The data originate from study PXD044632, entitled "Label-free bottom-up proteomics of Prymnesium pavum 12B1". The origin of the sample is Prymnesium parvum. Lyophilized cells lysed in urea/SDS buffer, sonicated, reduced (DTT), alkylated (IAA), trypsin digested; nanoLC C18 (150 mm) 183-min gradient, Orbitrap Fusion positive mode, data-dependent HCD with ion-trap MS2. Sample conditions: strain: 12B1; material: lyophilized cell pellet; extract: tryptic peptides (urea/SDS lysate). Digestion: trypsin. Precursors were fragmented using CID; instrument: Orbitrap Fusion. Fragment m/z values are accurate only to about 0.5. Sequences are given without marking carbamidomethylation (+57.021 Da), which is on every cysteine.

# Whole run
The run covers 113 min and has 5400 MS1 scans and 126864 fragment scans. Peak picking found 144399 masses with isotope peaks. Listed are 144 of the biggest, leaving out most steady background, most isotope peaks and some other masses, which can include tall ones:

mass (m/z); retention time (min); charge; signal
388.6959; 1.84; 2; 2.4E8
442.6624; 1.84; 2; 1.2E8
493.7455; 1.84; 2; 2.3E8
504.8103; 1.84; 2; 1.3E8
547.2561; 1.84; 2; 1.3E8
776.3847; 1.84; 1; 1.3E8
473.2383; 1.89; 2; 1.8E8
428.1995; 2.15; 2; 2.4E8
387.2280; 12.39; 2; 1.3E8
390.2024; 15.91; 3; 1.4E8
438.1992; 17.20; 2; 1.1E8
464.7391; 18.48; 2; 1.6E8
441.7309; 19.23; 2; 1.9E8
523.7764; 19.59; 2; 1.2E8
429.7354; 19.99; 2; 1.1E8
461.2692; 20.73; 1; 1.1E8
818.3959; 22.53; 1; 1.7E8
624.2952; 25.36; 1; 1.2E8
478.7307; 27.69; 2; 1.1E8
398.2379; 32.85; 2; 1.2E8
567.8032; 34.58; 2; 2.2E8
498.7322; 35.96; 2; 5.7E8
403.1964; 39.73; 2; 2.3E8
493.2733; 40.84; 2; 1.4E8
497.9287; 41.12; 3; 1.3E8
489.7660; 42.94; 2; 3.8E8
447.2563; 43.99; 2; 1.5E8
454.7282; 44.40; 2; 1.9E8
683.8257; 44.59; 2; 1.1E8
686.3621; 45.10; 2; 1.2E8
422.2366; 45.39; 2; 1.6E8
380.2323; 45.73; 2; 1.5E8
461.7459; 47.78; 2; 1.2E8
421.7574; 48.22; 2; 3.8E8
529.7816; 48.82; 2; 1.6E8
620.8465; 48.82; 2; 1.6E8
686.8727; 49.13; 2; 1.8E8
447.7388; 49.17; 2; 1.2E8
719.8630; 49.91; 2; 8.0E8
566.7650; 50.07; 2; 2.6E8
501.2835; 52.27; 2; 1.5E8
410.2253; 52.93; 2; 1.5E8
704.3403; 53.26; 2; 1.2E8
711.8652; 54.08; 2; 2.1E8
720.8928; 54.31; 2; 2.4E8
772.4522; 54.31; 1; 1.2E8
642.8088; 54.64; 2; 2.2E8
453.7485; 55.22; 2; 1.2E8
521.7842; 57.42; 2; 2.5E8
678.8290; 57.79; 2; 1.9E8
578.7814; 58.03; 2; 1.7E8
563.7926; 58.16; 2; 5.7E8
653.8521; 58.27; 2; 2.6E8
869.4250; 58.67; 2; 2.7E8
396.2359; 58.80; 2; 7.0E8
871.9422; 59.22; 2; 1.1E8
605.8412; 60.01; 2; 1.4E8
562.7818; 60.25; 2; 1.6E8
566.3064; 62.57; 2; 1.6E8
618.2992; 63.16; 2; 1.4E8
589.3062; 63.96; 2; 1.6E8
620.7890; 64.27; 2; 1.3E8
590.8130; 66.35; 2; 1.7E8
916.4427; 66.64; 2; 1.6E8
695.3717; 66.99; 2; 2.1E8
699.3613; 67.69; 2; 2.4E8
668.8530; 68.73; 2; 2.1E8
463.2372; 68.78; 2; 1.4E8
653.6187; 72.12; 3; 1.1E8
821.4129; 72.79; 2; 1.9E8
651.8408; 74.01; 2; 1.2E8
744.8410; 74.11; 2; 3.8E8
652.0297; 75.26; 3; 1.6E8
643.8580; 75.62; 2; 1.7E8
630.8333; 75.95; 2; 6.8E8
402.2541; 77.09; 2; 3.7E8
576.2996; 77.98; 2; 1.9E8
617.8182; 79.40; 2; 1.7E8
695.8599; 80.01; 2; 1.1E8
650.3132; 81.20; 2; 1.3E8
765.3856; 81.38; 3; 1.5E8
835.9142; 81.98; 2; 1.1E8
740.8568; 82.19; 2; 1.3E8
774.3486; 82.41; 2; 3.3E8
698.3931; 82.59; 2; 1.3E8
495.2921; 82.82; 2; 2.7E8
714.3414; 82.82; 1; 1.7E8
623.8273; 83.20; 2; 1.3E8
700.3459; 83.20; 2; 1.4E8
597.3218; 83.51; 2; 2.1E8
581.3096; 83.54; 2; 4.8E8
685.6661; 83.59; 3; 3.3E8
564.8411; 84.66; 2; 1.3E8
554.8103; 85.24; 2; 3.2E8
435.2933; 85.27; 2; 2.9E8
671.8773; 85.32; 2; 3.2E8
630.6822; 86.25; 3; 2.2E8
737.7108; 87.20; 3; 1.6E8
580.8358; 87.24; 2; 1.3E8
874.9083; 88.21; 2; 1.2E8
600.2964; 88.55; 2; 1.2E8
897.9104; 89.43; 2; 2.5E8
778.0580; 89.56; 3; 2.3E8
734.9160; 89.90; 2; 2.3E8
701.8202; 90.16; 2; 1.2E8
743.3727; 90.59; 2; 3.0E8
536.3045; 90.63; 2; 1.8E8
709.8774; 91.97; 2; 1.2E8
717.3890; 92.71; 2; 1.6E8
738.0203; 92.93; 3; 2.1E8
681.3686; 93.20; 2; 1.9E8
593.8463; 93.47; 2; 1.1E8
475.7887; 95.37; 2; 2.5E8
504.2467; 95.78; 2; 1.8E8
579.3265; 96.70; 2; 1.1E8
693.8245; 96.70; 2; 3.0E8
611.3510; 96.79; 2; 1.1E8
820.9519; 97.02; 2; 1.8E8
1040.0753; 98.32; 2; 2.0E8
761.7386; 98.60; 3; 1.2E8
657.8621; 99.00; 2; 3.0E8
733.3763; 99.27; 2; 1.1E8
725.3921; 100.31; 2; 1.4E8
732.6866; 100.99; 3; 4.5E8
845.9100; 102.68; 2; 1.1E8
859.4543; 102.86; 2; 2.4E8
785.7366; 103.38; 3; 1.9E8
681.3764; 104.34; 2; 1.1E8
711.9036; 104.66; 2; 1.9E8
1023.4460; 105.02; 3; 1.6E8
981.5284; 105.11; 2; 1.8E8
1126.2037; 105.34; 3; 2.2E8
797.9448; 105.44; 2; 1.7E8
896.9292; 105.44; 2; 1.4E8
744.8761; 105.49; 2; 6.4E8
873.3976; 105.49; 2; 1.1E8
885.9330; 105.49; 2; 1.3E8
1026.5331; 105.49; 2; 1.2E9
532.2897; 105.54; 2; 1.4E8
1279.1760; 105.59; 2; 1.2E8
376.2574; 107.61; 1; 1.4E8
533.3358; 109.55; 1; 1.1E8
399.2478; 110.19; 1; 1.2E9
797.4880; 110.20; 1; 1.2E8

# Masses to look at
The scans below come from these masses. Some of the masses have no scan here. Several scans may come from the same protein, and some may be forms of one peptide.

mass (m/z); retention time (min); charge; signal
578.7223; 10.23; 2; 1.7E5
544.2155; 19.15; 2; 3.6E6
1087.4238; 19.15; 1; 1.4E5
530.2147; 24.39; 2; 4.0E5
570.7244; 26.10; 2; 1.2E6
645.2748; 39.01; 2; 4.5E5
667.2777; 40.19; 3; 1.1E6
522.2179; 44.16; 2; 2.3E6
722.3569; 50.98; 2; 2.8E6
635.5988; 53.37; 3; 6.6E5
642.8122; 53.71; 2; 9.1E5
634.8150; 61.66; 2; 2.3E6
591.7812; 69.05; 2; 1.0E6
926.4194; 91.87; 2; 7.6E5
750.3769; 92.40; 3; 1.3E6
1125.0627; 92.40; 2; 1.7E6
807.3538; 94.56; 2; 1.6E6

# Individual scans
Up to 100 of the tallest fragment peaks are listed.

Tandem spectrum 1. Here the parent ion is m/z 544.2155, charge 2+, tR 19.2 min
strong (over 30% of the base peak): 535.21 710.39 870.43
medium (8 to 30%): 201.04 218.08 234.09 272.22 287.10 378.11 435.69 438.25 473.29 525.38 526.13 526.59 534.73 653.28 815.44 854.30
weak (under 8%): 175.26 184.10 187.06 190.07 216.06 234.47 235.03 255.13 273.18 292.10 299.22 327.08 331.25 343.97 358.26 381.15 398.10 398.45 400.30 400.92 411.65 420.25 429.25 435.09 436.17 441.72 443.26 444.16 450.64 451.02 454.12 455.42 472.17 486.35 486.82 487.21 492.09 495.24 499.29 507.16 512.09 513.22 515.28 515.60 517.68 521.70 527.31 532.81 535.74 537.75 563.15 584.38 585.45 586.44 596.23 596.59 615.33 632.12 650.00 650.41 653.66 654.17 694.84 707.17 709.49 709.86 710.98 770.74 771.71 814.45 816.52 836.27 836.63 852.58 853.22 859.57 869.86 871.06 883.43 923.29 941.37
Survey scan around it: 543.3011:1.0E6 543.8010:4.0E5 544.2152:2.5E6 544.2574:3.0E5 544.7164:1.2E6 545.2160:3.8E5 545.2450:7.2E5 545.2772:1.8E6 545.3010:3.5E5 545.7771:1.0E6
Peptide call: GCCGGASGFSK - 99%
From: Uncharacterized protein (AB1Y20_002485, A0AB34JAR8)
Fragment matches: 190.07 a2; 201.04 b2-NH3; 218.08 b2; 234.09 y2; 378.11 b3; 381.15 y3; 420.25 y4-H2O; 435.09 b4; 435.69 y9++; 438.25 y4; 492.09 b5; 525.38 y5; 535.21 precursor-H2O++; 563.15 b6; 596.23 y6; 632.12 b7-H2O; 653.28 y7; 710.39 y8; 836.27 b9-H2O; 854.30 b9; 870.43 y9; 923.29 b10-H2O; 941.37 b10

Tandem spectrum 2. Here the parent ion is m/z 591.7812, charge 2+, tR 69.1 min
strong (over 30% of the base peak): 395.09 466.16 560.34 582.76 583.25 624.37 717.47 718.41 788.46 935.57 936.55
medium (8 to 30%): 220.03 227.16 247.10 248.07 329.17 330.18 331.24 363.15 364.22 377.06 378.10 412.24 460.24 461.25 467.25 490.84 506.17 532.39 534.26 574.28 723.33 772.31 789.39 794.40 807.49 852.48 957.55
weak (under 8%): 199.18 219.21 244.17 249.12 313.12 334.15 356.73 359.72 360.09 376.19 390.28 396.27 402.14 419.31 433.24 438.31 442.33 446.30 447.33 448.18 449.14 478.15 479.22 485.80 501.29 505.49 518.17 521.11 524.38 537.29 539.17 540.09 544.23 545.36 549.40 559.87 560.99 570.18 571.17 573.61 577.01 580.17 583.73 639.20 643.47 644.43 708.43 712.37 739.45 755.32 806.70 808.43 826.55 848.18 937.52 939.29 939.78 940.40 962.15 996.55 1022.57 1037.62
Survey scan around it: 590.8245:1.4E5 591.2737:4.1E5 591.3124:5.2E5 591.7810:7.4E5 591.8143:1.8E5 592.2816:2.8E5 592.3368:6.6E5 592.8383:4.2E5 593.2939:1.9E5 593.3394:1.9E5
Peptide call: CSFAPAFASPK - 99%
From: Uncharacterized protein (AB1Y20_002485, A0AB34JAR8)
Fragment matches: 220.03 a2; 227.16 y2-NH3; 244.17 y2; 248.07 b2; 331.24 y3; 377.06 b3-H2O; 395.09 b3; 396.27 b3 isotope; 438.31 a4; 448.18 b4-H2O; 466.16 b4; 467.25 b4 isotope; 532.39 y5-NH3; 549.40 y5; 582.76 precursor-H2O++; 717.47 y7; 718.41 y7 isotope; 788.46 y8; 789.39 y8 isotope; 852.48 b8; 935.57 y9; 1022.57 y10

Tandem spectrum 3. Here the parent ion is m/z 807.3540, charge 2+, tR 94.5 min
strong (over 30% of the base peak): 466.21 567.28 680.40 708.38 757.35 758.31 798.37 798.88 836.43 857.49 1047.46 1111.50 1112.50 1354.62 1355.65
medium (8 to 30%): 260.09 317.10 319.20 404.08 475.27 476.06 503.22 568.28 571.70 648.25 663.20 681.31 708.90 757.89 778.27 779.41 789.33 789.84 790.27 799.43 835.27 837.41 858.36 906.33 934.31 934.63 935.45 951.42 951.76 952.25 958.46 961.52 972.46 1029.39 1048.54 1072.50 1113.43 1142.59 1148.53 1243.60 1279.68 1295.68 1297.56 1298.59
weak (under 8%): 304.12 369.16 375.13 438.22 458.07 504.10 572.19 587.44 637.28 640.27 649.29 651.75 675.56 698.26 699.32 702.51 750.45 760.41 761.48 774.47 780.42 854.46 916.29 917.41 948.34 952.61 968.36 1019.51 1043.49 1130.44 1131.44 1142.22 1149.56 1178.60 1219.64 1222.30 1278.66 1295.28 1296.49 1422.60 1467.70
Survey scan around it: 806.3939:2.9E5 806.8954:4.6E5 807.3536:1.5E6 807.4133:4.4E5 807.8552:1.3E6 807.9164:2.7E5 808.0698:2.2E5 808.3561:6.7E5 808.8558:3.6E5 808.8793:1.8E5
Peptide call: VCGWCDGVITFGDK - 99%
From: Uncharacterized protein (AB1Y20_002485, A0AB34JAR8)
Fragment matches: 260.09 b2; 317.10 b3; 319.20 y3; 466.21 y4; 475.27 a4; 503.22 b4; 504.10 b4 isotope; 567.28 y5; 568.28 y5 isotope; 663.20 b5; 680.40 y6; 681.31 y6 isotope; 757.89 y13++; 761.48 y7-H2O; 778.27 b6; 779.41 y7; 780.42 y7 isotope; 798.37 precursor-H2O++; 835.27 b7; 836.43 y8; 837.41 y8 isotope; 906.33 a8; 916.29 b8-H2O; 934.31 b8; 951.42 y9; 1019.51 a9; 1029.39 b9-H2O; 1047.46 b9; 1048.54 b9 isotope; 1111.50 y10; 1112.50 y10 isotope; 1130.44 b10-H2O; 1131.44 b10-NH3; 1148.53 b10; 1149.56 b10 isotope; 1295.68 b11; 1296.49 b11 isotope; 1297.56 y11; 1298.59 y11 isotope; 1354.62 y12; 1355.65 y12 isotope; 1467.70 b13

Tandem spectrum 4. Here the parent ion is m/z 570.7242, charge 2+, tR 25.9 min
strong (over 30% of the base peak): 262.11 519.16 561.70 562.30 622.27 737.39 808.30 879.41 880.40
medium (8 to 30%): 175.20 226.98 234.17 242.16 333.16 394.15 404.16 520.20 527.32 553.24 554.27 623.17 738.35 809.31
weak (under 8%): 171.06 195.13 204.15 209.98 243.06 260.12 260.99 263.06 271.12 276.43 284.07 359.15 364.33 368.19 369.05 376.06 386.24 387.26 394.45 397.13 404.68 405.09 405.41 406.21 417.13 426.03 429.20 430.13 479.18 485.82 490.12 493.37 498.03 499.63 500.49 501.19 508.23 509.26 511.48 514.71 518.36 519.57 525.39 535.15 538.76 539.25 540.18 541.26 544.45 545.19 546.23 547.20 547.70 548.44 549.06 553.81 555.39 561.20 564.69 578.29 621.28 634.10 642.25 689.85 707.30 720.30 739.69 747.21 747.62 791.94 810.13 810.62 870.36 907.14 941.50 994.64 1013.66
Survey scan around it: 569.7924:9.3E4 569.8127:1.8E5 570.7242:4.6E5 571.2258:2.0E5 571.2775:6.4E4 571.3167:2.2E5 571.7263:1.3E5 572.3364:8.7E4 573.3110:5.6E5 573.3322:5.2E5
Peptide call: TCAADPMCSK - 99%
From: Uncharacterized protein (AB1Y20_002485, A0AB34JAR8)
Fragment matches: 234.17 y2; 262.11 b2; 333.16 b3; 386.24 b4-H2O; 394.15 y3; 404.16 b4; 501.19 b5-H2O; 508.23 y4-NH3; 519.16 b5; 561.70 precursor-H2O++; 622.27 y5; 623.17 y5 isotope; 720.30 y6-NH3; 737.39 y6; 738.35 y6 isotope; 747.21 b7; 808.30 y7; 809.31 y7 isotope; 879.41 y8; 880.40 y8 isotope

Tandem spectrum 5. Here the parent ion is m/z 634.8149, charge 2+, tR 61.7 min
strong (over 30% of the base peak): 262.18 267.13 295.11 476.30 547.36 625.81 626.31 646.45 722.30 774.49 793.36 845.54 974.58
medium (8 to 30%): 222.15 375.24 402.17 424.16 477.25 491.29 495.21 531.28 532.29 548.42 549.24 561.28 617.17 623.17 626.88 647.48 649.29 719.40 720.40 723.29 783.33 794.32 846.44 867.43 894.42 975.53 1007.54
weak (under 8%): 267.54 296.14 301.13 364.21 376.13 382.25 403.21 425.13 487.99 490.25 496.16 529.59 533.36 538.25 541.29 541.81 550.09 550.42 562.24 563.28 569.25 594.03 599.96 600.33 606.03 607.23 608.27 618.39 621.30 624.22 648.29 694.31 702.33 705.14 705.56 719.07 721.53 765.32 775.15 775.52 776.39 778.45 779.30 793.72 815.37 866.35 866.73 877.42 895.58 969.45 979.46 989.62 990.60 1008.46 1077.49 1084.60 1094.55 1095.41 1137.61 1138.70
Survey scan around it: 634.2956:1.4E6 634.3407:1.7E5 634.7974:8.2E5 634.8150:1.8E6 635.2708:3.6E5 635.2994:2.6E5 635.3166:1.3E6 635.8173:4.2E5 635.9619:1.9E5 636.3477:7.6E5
Peptide call: MYEAQVATLSR - 99%
From: Uncharacterized protein (AB1Y20_002485, A0AB34JAR8)
Fragment matches: 262.18 y2; 267.13 a2; 295.11 b2; 375.24 y3; 376.13 y3 isotope; 424.16 b3; 425.13 b3 isotope; 476.30 y4; 495.21 b4; 496.16 b4 isotope; 547.36 y5; 548.42 y5 isotope; 623.17 b5; 624.22 b5 isotope; 625.81 precursor-H2O++; 646.45 y6; 647.48 y6 isotope; 694.31 a6; 722.30 b6; 723.29 b6 isotope; 774.49 y7; 793.36 b7; 845.54 y8; 846.44 y8 isotope; 877.42 b8-NH3; 894.42 b8; 895.58 b8 isotope; 974.58 y9; 975.53 y9 isotope; 979.46 a9; 1007.54 b9; 1008.46 b9 isotope; 1077.49 b10-NH3; 1094.55 b10; 1095.41 b10 isotope; 1137.61 y10; 1138.70 y10 isotope

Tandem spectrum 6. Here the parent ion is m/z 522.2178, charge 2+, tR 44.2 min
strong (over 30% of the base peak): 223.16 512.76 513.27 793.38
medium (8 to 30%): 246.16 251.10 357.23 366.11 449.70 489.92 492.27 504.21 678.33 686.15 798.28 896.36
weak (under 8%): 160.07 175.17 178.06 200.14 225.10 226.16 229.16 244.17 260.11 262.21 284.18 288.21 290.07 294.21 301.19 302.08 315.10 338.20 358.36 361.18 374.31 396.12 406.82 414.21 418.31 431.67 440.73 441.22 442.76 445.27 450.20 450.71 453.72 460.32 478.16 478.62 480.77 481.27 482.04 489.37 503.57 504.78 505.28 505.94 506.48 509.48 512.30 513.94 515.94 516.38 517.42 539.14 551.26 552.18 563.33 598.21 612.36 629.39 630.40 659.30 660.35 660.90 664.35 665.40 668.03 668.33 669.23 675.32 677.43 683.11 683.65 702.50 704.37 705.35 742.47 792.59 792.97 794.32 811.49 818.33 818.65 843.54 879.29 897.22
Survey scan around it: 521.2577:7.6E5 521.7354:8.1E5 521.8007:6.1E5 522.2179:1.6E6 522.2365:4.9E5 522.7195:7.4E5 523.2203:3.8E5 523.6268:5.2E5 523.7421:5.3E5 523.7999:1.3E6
Peptide call: SYDDAMDVK - 99%
From: Uncharacterized protein (AB1Y20_002485, A0AB34JAR8)
Fragment matches: 223.16 a2; 246.16 y2; 251.10 b2; 338.20 a3; 361.18 y3; 366.11 b3; 481.27 b4; 492.27 y4; 512.76 precursor-H2O++; 552.18 b5; 563.33 y5; 660.35 y6-H2O; 678.33 y6; 793.38 y7; 794.32 y7 isotope; 798.28 b7

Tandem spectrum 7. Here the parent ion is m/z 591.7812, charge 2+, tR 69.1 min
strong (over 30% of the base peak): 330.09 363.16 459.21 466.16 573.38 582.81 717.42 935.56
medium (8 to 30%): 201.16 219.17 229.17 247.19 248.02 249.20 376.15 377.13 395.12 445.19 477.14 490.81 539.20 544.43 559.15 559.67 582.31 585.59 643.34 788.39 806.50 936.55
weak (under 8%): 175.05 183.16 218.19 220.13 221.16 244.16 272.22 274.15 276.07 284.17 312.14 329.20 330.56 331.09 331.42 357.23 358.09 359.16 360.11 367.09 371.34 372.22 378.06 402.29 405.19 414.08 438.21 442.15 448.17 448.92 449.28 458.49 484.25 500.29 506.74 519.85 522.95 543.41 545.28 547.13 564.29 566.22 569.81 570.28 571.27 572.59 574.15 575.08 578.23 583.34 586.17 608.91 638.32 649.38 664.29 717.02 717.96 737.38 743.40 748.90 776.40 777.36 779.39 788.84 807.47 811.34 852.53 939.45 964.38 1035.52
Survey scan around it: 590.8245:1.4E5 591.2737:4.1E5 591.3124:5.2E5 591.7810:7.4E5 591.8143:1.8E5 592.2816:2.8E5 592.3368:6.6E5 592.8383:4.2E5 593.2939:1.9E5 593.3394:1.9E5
Same precursor as scan 2 and at about the same time. The peaks in common include that scan's b2, b3, b4, y2, y7, y8 and y9.
Peptide call: CSFAPAFASPK - 99%
From: Uncharacterized protein (AB1Y20_002485, A0AB34JAR8)
Fragment matches: 244.16 y2; 248.02 b2; 367.09 a3; 377.13 b3-H2O; 378.06 b3-H2O isotope; 395.12 b3; 402.29 y4; 438.21 a4; 448.17 b4-H2O; 459.21 y9-H2O++; 466.16 b4; 582.81 precursor-H2O++; 717.42 y7; 788.39 y8; 935.56 y9; 936.55 y9 isotope; 939.45 b9

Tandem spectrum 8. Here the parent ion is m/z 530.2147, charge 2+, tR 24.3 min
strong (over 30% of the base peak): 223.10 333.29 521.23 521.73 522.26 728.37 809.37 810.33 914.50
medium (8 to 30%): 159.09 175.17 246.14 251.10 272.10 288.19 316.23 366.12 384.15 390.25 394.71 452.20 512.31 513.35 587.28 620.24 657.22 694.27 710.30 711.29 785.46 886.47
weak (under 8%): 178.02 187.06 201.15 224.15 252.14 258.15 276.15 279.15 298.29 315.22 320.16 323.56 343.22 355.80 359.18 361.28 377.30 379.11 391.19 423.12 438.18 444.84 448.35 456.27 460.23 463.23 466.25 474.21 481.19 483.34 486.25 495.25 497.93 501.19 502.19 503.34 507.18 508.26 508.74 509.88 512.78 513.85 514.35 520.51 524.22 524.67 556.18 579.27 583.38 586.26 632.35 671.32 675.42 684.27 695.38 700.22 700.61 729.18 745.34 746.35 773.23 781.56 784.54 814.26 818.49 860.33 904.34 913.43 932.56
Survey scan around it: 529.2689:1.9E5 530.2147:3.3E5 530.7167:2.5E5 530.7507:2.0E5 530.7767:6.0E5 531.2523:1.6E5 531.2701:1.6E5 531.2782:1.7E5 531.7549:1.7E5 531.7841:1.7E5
Against scan 6, the neutral mass is about 15.99 Da heavier. Shared peaks include that scan's b2, b3, b4, y2 and y3. Shifted by that mass: that scan's b7 to 814.26, y4 to 508.26, y5 to 579.27, y6 to 694.27, y7 to 809.37.
Peptide call: SYDDAM[Oxidation]DVK - 99%
From: Uncharacterized protein (AB1Y20_002485, A0AB34JAR8)
Fragment matches: 223.10 a2; 246.14 y2; 251.10 b2; 343.22 y3-H2O; 361.28 y3; 366.12 b3; 463.23 b4-H2O; 481.19 b4; 508.26 y4; 521.23 precursor-H2O++; 579.27 y5; 694.27 y6; 695.38 y6 isotope; 809.37 y7; 810.33 y7 isotope; 814.26 b7; 913.43 b8

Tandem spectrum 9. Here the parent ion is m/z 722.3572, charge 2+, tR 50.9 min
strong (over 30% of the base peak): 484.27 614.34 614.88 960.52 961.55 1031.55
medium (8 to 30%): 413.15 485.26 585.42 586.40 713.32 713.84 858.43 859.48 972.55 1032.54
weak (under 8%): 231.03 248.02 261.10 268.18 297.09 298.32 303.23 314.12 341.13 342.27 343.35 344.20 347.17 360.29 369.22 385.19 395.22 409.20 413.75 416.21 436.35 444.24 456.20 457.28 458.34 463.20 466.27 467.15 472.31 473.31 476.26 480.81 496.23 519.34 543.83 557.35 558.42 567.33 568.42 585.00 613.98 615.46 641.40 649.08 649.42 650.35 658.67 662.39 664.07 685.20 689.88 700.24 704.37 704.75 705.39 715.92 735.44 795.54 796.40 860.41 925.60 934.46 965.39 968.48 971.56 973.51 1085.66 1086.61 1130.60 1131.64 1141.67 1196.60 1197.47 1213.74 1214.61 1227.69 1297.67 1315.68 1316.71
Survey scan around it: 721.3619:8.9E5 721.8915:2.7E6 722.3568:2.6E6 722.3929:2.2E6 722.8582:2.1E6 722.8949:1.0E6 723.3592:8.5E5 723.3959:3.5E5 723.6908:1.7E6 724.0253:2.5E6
Peptide call: TDPVAPQCVEVTK - 99%
From: Uncharacterized protein (AB1Y20_002485, A0AB34JAR8)
Fragment matches: 314.12 b3; 385.19 a4; 395.22 b4-H2O; 413.15 b4; 458.34 y4-H2O; 466.27 b5-H2O; 467.15 b5-H2O isotope; 476.26 y4; 484.27 b5; 485.26 b5 isotope; 557.35 y5-H2O; 614.34 y11++; 713.32 precursor-H2O++; 960.52 y8; 961.55 y8 isotope; 968.48 b9; 1031.55 y9; 1032.54 y9 isotope; 1196.60 b11; 1197.47 b11 isotope; 1297.67 b12

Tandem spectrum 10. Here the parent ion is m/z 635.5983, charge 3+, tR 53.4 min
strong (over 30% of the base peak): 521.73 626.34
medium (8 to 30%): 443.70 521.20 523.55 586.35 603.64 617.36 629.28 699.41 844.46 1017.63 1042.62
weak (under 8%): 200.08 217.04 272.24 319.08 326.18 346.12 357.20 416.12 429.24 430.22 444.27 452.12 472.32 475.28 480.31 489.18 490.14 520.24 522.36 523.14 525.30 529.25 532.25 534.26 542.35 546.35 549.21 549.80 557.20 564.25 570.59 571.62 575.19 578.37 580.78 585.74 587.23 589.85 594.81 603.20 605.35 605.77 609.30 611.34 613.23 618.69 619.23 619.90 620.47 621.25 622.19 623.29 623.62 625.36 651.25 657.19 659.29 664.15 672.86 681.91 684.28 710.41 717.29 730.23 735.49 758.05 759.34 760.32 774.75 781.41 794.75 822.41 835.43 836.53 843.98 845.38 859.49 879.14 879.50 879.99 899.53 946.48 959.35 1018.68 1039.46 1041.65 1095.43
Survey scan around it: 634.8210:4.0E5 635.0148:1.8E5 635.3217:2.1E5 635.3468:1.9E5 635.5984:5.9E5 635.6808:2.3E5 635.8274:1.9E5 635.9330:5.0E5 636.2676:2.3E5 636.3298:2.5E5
Peptide call: CTVHADCDSCINDPLK - 99%
From: Uncharacterized protein (AB1Y20_002485, A0AB34JAR8)
Fragment matches: 357.20 y3; 472.32 y4; 523.55 b9++; 586.35 y5; 587.23 y5 isotope; 603.64 b10++; 684.28 b6; 699.41 y6; 844.46 b7; 845.38 b7 isotope; 859.49 y7; 946.48 y8; 959.35 b8

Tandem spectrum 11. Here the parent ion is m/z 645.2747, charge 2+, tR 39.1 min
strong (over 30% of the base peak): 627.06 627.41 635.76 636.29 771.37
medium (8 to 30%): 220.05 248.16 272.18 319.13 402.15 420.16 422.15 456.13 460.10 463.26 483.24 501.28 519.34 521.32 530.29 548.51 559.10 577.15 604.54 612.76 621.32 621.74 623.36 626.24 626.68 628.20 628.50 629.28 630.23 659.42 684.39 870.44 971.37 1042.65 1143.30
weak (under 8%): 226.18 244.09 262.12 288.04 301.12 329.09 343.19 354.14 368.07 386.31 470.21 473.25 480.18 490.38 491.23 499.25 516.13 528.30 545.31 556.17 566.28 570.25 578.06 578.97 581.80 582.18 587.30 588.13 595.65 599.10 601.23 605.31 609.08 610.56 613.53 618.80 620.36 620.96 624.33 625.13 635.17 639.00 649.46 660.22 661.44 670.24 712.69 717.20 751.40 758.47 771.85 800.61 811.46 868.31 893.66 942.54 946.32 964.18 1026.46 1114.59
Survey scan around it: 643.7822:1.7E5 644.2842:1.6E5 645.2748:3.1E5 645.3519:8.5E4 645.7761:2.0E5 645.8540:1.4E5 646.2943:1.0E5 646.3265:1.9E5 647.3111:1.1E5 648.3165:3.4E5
Peptide call: CSATVSYVCDK - 99%
From: Uncharacterized protein (AB1Y20_002485, A0AB34JAR8)
Fragment matches: 220.05 a2; 248.16 b2; 262.12 y2; 301.12 b3-H2O; 319.13 b3; 402.15 b4-H2O; 420.16 b4; 422.15 y3; 501.28 b5-H2O; 519.34 b5; 521.32 y4; 636.29 precursor-H2O++; 684.39 y5; 751.40 b7-H2O; 771.37 y6; 868.31 b8; 870.44 y7; 971.37 y8; 1042.65 y9; 1143.30 b10

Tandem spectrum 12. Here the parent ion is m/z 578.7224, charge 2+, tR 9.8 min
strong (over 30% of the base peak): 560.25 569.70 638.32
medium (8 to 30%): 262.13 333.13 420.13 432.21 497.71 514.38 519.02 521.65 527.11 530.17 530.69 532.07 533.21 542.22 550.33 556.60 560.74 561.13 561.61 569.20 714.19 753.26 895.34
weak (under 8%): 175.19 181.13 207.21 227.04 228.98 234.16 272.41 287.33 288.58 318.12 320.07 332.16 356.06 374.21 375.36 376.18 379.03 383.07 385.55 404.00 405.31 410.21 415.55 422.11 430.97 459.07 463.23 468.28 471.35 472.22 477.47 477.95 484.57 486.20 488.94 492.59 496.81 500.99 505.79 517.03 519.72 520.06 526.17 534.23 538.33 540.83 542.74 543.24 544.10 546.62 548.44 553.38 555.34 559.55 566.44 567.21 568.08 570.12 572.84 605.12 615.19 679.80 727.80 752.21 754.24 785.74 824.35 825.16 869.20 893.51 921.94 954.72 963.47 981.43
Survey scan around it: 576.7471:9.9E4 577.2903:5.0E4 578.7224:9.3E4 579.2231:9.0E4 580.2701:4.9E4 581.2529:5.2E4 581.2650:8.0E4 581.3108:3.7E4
Relative to scan 4, the neutral mass is about 16.00 Da heavier. Shared peaks include that scan's b2 and b3. Shifted by that mass: scan 4's y5 to 638.32, y6 to 753.26, y7 to 824.35, y8 to 895.34.
Peptide call: TCAADPM[Oxidation]CSK - 98%
From: Uncharacterized protein (AB1Y20_002485, A0AB34JAR8)
Fragment matches: 262.13 b2; 333.13 b3; 569.70 precursor-H2O++; 638.32 y5; 753.26 y6; 754.24 y6 isotope; 824.35 y7; 825.16 y7 isotope; 895.34 y8

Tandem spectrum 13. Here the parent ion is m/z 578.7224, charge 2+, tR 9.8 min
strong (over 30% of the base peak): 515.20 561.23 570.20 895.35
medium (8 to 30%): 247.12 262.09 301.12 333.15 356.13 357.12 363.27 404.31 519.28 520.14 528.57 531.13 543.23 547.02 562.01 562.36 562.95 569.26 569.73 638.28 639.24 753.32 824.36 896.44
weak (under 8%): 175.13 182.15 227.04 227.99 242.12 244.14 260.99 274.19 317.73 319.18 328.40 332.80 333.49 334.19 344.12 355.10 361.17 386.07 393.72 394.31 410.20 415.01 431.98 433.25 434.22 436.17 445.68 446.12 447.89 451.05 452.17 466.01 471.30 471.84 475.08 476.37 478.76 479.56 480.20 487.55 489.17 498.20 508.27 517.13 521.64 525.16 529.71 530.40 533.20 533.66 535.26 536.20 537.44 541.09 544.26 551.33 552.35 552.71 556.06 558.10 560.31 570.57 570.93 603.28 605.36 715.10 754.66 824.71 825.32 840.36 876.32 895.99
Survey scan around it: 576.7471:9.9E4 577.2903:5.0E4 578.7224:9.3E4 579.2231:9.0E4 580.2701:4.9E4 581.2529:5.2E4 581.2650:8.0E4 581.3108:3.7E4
The same precursor as scan 12 and at about the same time. Recurring here: that scan's b2, b3, y5, y6, y7 and y8.
Peptide call: TCAADPM[Oxidation]CSK - 99%
From: Uncharacterized protein (AB1Y20_002485, A0AB34JAR8)
Fragment matches: 244.14 b2-H2O; 262.09 b2; 333.15 b3; 404.31 b4; 519.28 b5; 570.20 precursor-H2O++; 638.28 y5; 753.32 y6; 824.36 y7; 895.35 y8

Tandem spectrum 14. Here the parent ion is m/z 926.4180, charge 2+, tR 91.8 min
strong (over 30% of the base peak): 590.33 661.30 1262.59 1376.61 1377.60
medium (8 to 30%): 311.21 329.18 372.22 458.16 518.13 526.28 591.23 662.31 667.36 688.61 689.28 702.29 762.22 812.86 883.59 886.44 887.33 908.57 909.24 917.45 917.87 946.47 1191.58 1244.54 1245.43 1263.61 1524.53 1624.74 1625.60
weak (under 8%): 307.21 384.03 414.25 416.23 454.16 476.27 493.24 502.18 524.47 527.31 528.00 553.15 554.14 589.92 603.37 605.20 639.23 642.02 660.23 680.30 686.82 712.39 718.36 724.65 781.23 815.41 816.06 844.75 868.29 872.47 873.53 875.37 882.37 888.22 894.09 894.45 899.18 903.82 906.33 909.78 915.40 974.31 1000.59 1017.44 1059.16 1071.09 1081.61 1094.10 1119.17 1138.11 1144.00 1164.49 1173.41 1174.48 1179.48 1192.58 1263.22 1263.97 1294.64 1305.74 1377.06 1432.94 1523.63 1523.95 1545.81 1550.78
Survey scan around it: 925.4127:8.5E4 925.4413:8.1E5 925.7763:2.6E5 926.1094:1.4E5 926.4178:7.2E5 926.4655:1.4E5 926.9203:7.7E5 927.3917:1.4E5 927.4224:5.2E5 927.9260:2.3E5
Peptide call: VQTFPDCETIAPWCK - 99%
From: Uncharacterized protein (AB1Y20_002485, A0AB34JAR8)
Fragment matches: 307.21 y2; 311.21 b3-H2O; 329.18 b3; 458.16 b4-H2O; 476.27 b4; 493.24 y3; 590.33 y4; 591.23 y4 isotope; 661.30 y5; 662.31 y5 isotope; 689.28 y11++; 762.22 y12++; 812.86 y13++; 875.37 y7; 917.45 precursor-H2O++; 1164.49 y9; 1174.48 b10-NH3; 1191.58 b10; 1192.58 b10 isotope; 1244.54 b11-H2O; 1245.43 b11-H2O isotope; 1262.59 b11; 1376.61 y11; 1523.63 y12; 1545.81 b13; 1624.74 y13; 1625.60 y13 isotope

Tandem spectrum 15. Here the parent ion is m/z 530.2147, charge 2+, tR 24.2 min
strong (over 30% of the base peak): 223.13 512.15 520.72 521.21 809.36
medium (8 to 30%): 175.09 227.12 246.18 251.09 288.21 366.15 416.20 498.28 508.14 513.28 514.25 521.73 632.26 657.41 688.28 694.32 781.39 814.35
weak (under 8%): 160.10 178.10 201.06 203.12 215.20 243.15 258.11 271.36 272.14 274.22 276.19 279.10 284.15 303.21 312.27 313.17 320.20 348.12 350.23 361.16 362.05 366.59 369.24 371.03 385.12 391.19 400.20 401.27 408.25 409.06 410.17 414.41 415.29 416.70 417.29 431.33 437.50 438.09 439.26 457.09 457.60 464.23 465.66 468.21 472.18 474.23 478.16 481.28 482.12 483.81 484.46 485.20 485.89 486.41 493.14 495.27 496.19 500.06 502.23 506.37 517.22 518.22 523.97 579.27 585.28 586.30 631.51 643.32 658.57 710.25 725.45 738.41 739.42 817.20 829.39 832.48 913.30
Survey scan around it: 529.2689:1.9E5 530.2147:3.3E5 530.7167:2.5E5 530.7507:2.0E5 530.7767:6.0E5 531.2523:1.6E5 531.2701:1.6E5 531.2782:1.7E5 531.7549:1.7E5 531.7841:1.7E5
Same precursor as scan 8 and at about the same time. Shared peaks include that scan's b7, b8, y2, y3, y4, y5, y6 and y7.
Peptide call: SYDDAM[Oxidation]DVK - 99%
From: Uncharacterized protein (AB1Y20_002485, A0AB34JAR8)
Fragment matches: 223.13 a2; 246.18 y2; 251.09 b2; 348.12 b3-H2O; 361.16 y3; 366.15 b3; 508.14 y4; 520.72 precursor-H2O++; 579.27 y5; 694.32 y6; 809.36 y7; 814.35 b7; 913.30 b8

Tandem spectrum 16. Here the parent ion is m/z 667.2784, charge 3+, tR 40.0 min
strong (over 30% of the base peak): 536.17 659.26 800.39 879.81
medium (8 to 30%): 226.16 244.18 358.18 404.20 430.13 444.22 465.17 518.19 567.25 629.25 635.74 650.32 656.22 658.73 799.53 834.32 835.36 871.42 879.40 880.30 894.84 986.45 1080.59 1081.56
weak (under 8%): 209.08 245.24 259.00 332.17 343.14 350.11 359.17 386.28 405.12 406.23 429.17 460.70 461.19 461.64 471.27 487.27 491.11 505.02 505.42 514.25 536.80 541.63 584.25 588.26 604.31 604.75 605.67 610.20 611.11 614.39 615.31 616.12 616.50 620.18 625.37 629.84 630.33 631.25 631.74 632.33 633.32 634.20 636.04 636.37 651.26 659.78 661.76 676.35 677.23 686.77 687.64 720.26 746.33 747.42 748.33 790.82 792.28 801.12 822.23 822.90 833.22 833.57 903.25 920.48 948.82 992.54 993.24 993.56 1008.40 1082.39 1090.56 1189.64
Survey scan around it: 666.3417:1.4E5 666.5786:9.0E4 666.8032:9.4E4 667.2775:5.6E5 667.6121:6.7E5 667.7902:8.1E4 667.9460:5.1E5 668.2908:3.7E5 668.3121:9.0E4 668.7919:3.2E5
Peptide call: DKCPQYQSCSDCLNPK - 90%
From: Uncharacterized protein (AB1Y20_002485, A0AB34JAR8)
Fragment matches: 226.16 b2-H2O or y2-H2O; 244.18 y2 or b2; 358.18 y3; 404.20 b3; 471.27 y4; 584.25 b9++; 604.75 y10++; 629.25 b5; 746.33 y6; 792.28 b6; 920.48 b7; 1080.59 y9

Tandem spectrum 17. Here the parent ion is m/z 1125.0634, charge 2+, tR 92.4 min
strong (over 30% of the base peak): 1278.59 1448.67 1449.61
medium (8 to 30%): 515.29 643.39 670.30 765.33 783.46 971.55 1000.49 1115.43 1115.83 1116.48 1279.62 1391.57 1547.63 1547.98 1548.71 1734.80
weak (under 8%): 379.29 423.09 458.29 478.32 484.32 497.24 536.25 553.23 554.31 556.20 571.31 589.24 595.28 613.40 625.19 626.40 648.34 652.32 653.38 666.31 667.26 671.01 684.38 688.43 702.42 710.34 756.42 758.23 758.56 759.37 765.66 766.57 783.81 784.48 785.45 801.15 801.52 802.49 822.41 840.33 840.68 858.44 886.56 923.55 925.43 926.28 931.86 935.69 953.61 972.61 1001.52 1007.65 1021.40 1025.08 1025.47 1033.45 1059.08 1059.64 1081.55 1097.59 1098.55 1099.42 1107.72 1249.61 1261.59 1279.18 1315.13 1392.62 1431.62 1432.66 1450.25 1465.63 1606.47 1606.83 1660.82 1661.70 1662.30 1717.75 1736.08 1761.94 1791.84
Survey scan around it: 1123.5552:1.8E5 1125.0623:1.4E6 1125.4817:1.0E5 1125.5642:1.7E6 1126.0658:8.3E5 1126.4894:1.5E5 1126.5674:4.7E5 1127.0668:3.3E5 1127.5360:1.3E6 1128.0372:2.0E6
Peptide call: LSTGETLVGLYDNQDQGPITK - 99%
From: Uncharacterized protein (AB1Y20_002485, A0AB34JAR8)
Fragment matches: 458.29 y4; 497.24 y5-H2O; 515.29 y5; 571.31 b6-H2O; 589.24 b6; 626.40 y6-NH3; 643.39 y6; 684.38 b7-H2O; 702.42 b7; 765.33 y14-H2O++; 783.46 b8-H2O; 801.52 b8; 802.49 b8 isotope; 858.44 b9; 886.56 y8; 953.61 b10-H2O; 971.55 b10; 972.61 b10 isotope; 1000.49 y9; 1001.52 y9 isotope; 1097.59 y10-H2O; 1098.55 y10-NH3; 1099.42 y10-NH3 isotope; 1115.43 y10; 1115.83 precursor-H2O++; 1249.61 b12; 1261.59 y11-NH3; 1278.59 y11; 1391.57 y12; 1392.62 y12 isotope; 1448.67 y13; 1449.61 y13 isotope; 1547.63 y14; 1606.83 b15; 1660.82 y15; 1661.70 y15 isotope; 1717.75 b16-NH3; 1734.80 b16; 1761.94 y16; 1791.84 b17

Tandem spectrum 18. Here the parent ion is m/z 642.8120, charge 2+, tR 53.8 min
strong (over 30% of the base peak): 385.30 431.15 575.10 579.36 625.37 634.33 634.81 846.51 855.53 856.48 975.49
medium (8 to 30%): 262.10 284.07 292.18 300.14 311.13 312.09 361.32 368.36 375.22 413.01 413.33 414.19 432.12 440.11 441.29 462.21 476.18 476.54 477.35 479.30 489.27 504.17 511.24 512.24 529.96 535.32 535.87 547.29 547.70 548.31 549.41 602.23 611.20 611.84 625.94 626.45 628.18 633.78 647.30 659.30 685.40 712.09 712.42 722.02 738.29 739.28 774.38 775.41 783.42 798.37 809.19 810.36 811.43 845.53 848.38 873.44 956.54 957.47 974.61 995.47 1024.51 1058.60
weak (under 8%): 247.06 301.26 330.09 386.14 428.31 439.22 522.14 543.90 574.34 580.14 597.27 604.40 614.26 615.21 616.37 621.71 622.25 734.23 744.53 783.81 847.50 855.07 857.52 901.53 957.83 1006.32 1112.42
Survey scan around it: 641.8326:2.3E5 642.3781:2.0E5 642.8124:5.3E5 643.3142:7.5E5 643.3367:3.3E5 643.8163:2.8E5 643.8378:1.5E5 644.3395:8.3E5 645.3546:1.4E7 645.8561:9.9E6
Against scan 5, this peptide measures about 15.99 Da heavier. Recurring here: scan 5's y2, y3, y4, y5, y7, y8 and y9. Shifted by that mass: that scan's b2 to 311.13, b3 to 440.11, b4 to 511.24, b6 to 738.29.
Peptide call: M[Oxidation]YEAQVATLSR - 99%
From: Uncharacterized protein (AB1Y20_002485, A0AB34JAR8)
Fragment matches: 262.10 y2; 311.13 b2; 375.22 y3; 440.11 b3; 476.18 y4; 511.24 b4; 547.29 y5; 622.25 b5-NH3; 633.78 precursor-H2O++; 738.29 b6; 774.38 y7; 845.53 y8; 957.47 y9-NH3; 974.61 y9

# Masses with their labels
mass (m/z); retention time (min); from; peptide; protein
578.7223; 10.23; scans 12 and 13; TCAADPM[Oxidation]CSK; Uncharacterized protein (A0AB34JAR8)
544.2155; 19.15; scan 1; GCCGGASGFSK; Uncharacterized protein (A0AB34JAR8)
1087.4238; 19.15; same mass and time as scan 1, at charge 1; GCCGGASGFSK; Uncharacterized protein (A0AB34JAR8)
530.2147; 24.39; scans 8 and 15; SYDDAM[Oxidation]DVK; Uncharacterized protein (A0AB34JAR8)
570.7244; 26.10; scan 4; TCAADPMCSK; Uncharacterized protein (A0AB34JAR8)
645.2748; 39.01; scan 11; CSATVSYVCDK; Uncharacterized protein (A0AB34JAR8)
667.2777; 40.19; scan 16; DKCPQYQSCSDCLNPK; Uncharacterized protein (A0AB34JAR8)
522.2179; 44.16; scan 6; SYDDAMDVK; Uncharacterized protein (A0AB34JAR8)
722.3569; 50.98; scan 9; TDPVAPQCVEVTK; Uncharacterized protein (A0AB34JAR8)
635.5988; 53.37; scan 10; CTVHADCDSCINDPLK; Uncharacterized protein (A0AB34JAR8)
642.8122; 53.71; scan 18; M[Oxidation]YEAQVATLSR; Uncharacterized protein (A0AB34JAR8)
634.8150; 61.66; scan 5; MYEAQVATLSR; Uncharacterized protein (A0AB34JAR8)
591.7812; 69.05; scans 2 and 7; CSFAPAFASPK; Uncharacterized protein (A0AB34JAR8)
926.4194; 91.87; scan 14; VQTFPDCETIAPWCK; Uncharacterized protein (A0AB34JAR8)
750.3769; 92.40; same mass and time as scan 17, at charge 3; LSTGETLVGLYDNQDQGPITK; Uncharacterized protein (A0AB34JAR8)
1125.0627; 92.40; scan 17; LSTGETLVGLYDNQDQGPITK; Uncharacterized protein (A0AB34JAR8)
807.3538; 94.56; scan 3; VCGWCDGVITFGDK; Uncharacterized protein (A0AB34JAR8)

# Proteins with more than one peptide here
- Scans 1, 2, 3, 4, 5, 6, 7, 8, 9, 10, 11, 12, 13, 14, 15, 16, 17 and 18: 12 peptides of Uncharacterized protein (AB1Y20_002485, A0AB34JAR8). These scans cover residues 18-33, 190-200, 279-289, 323-352, 361-371, 406-420, 430-442, 491-500, 511-521, 618-638 and 654-662 of its 686 residues.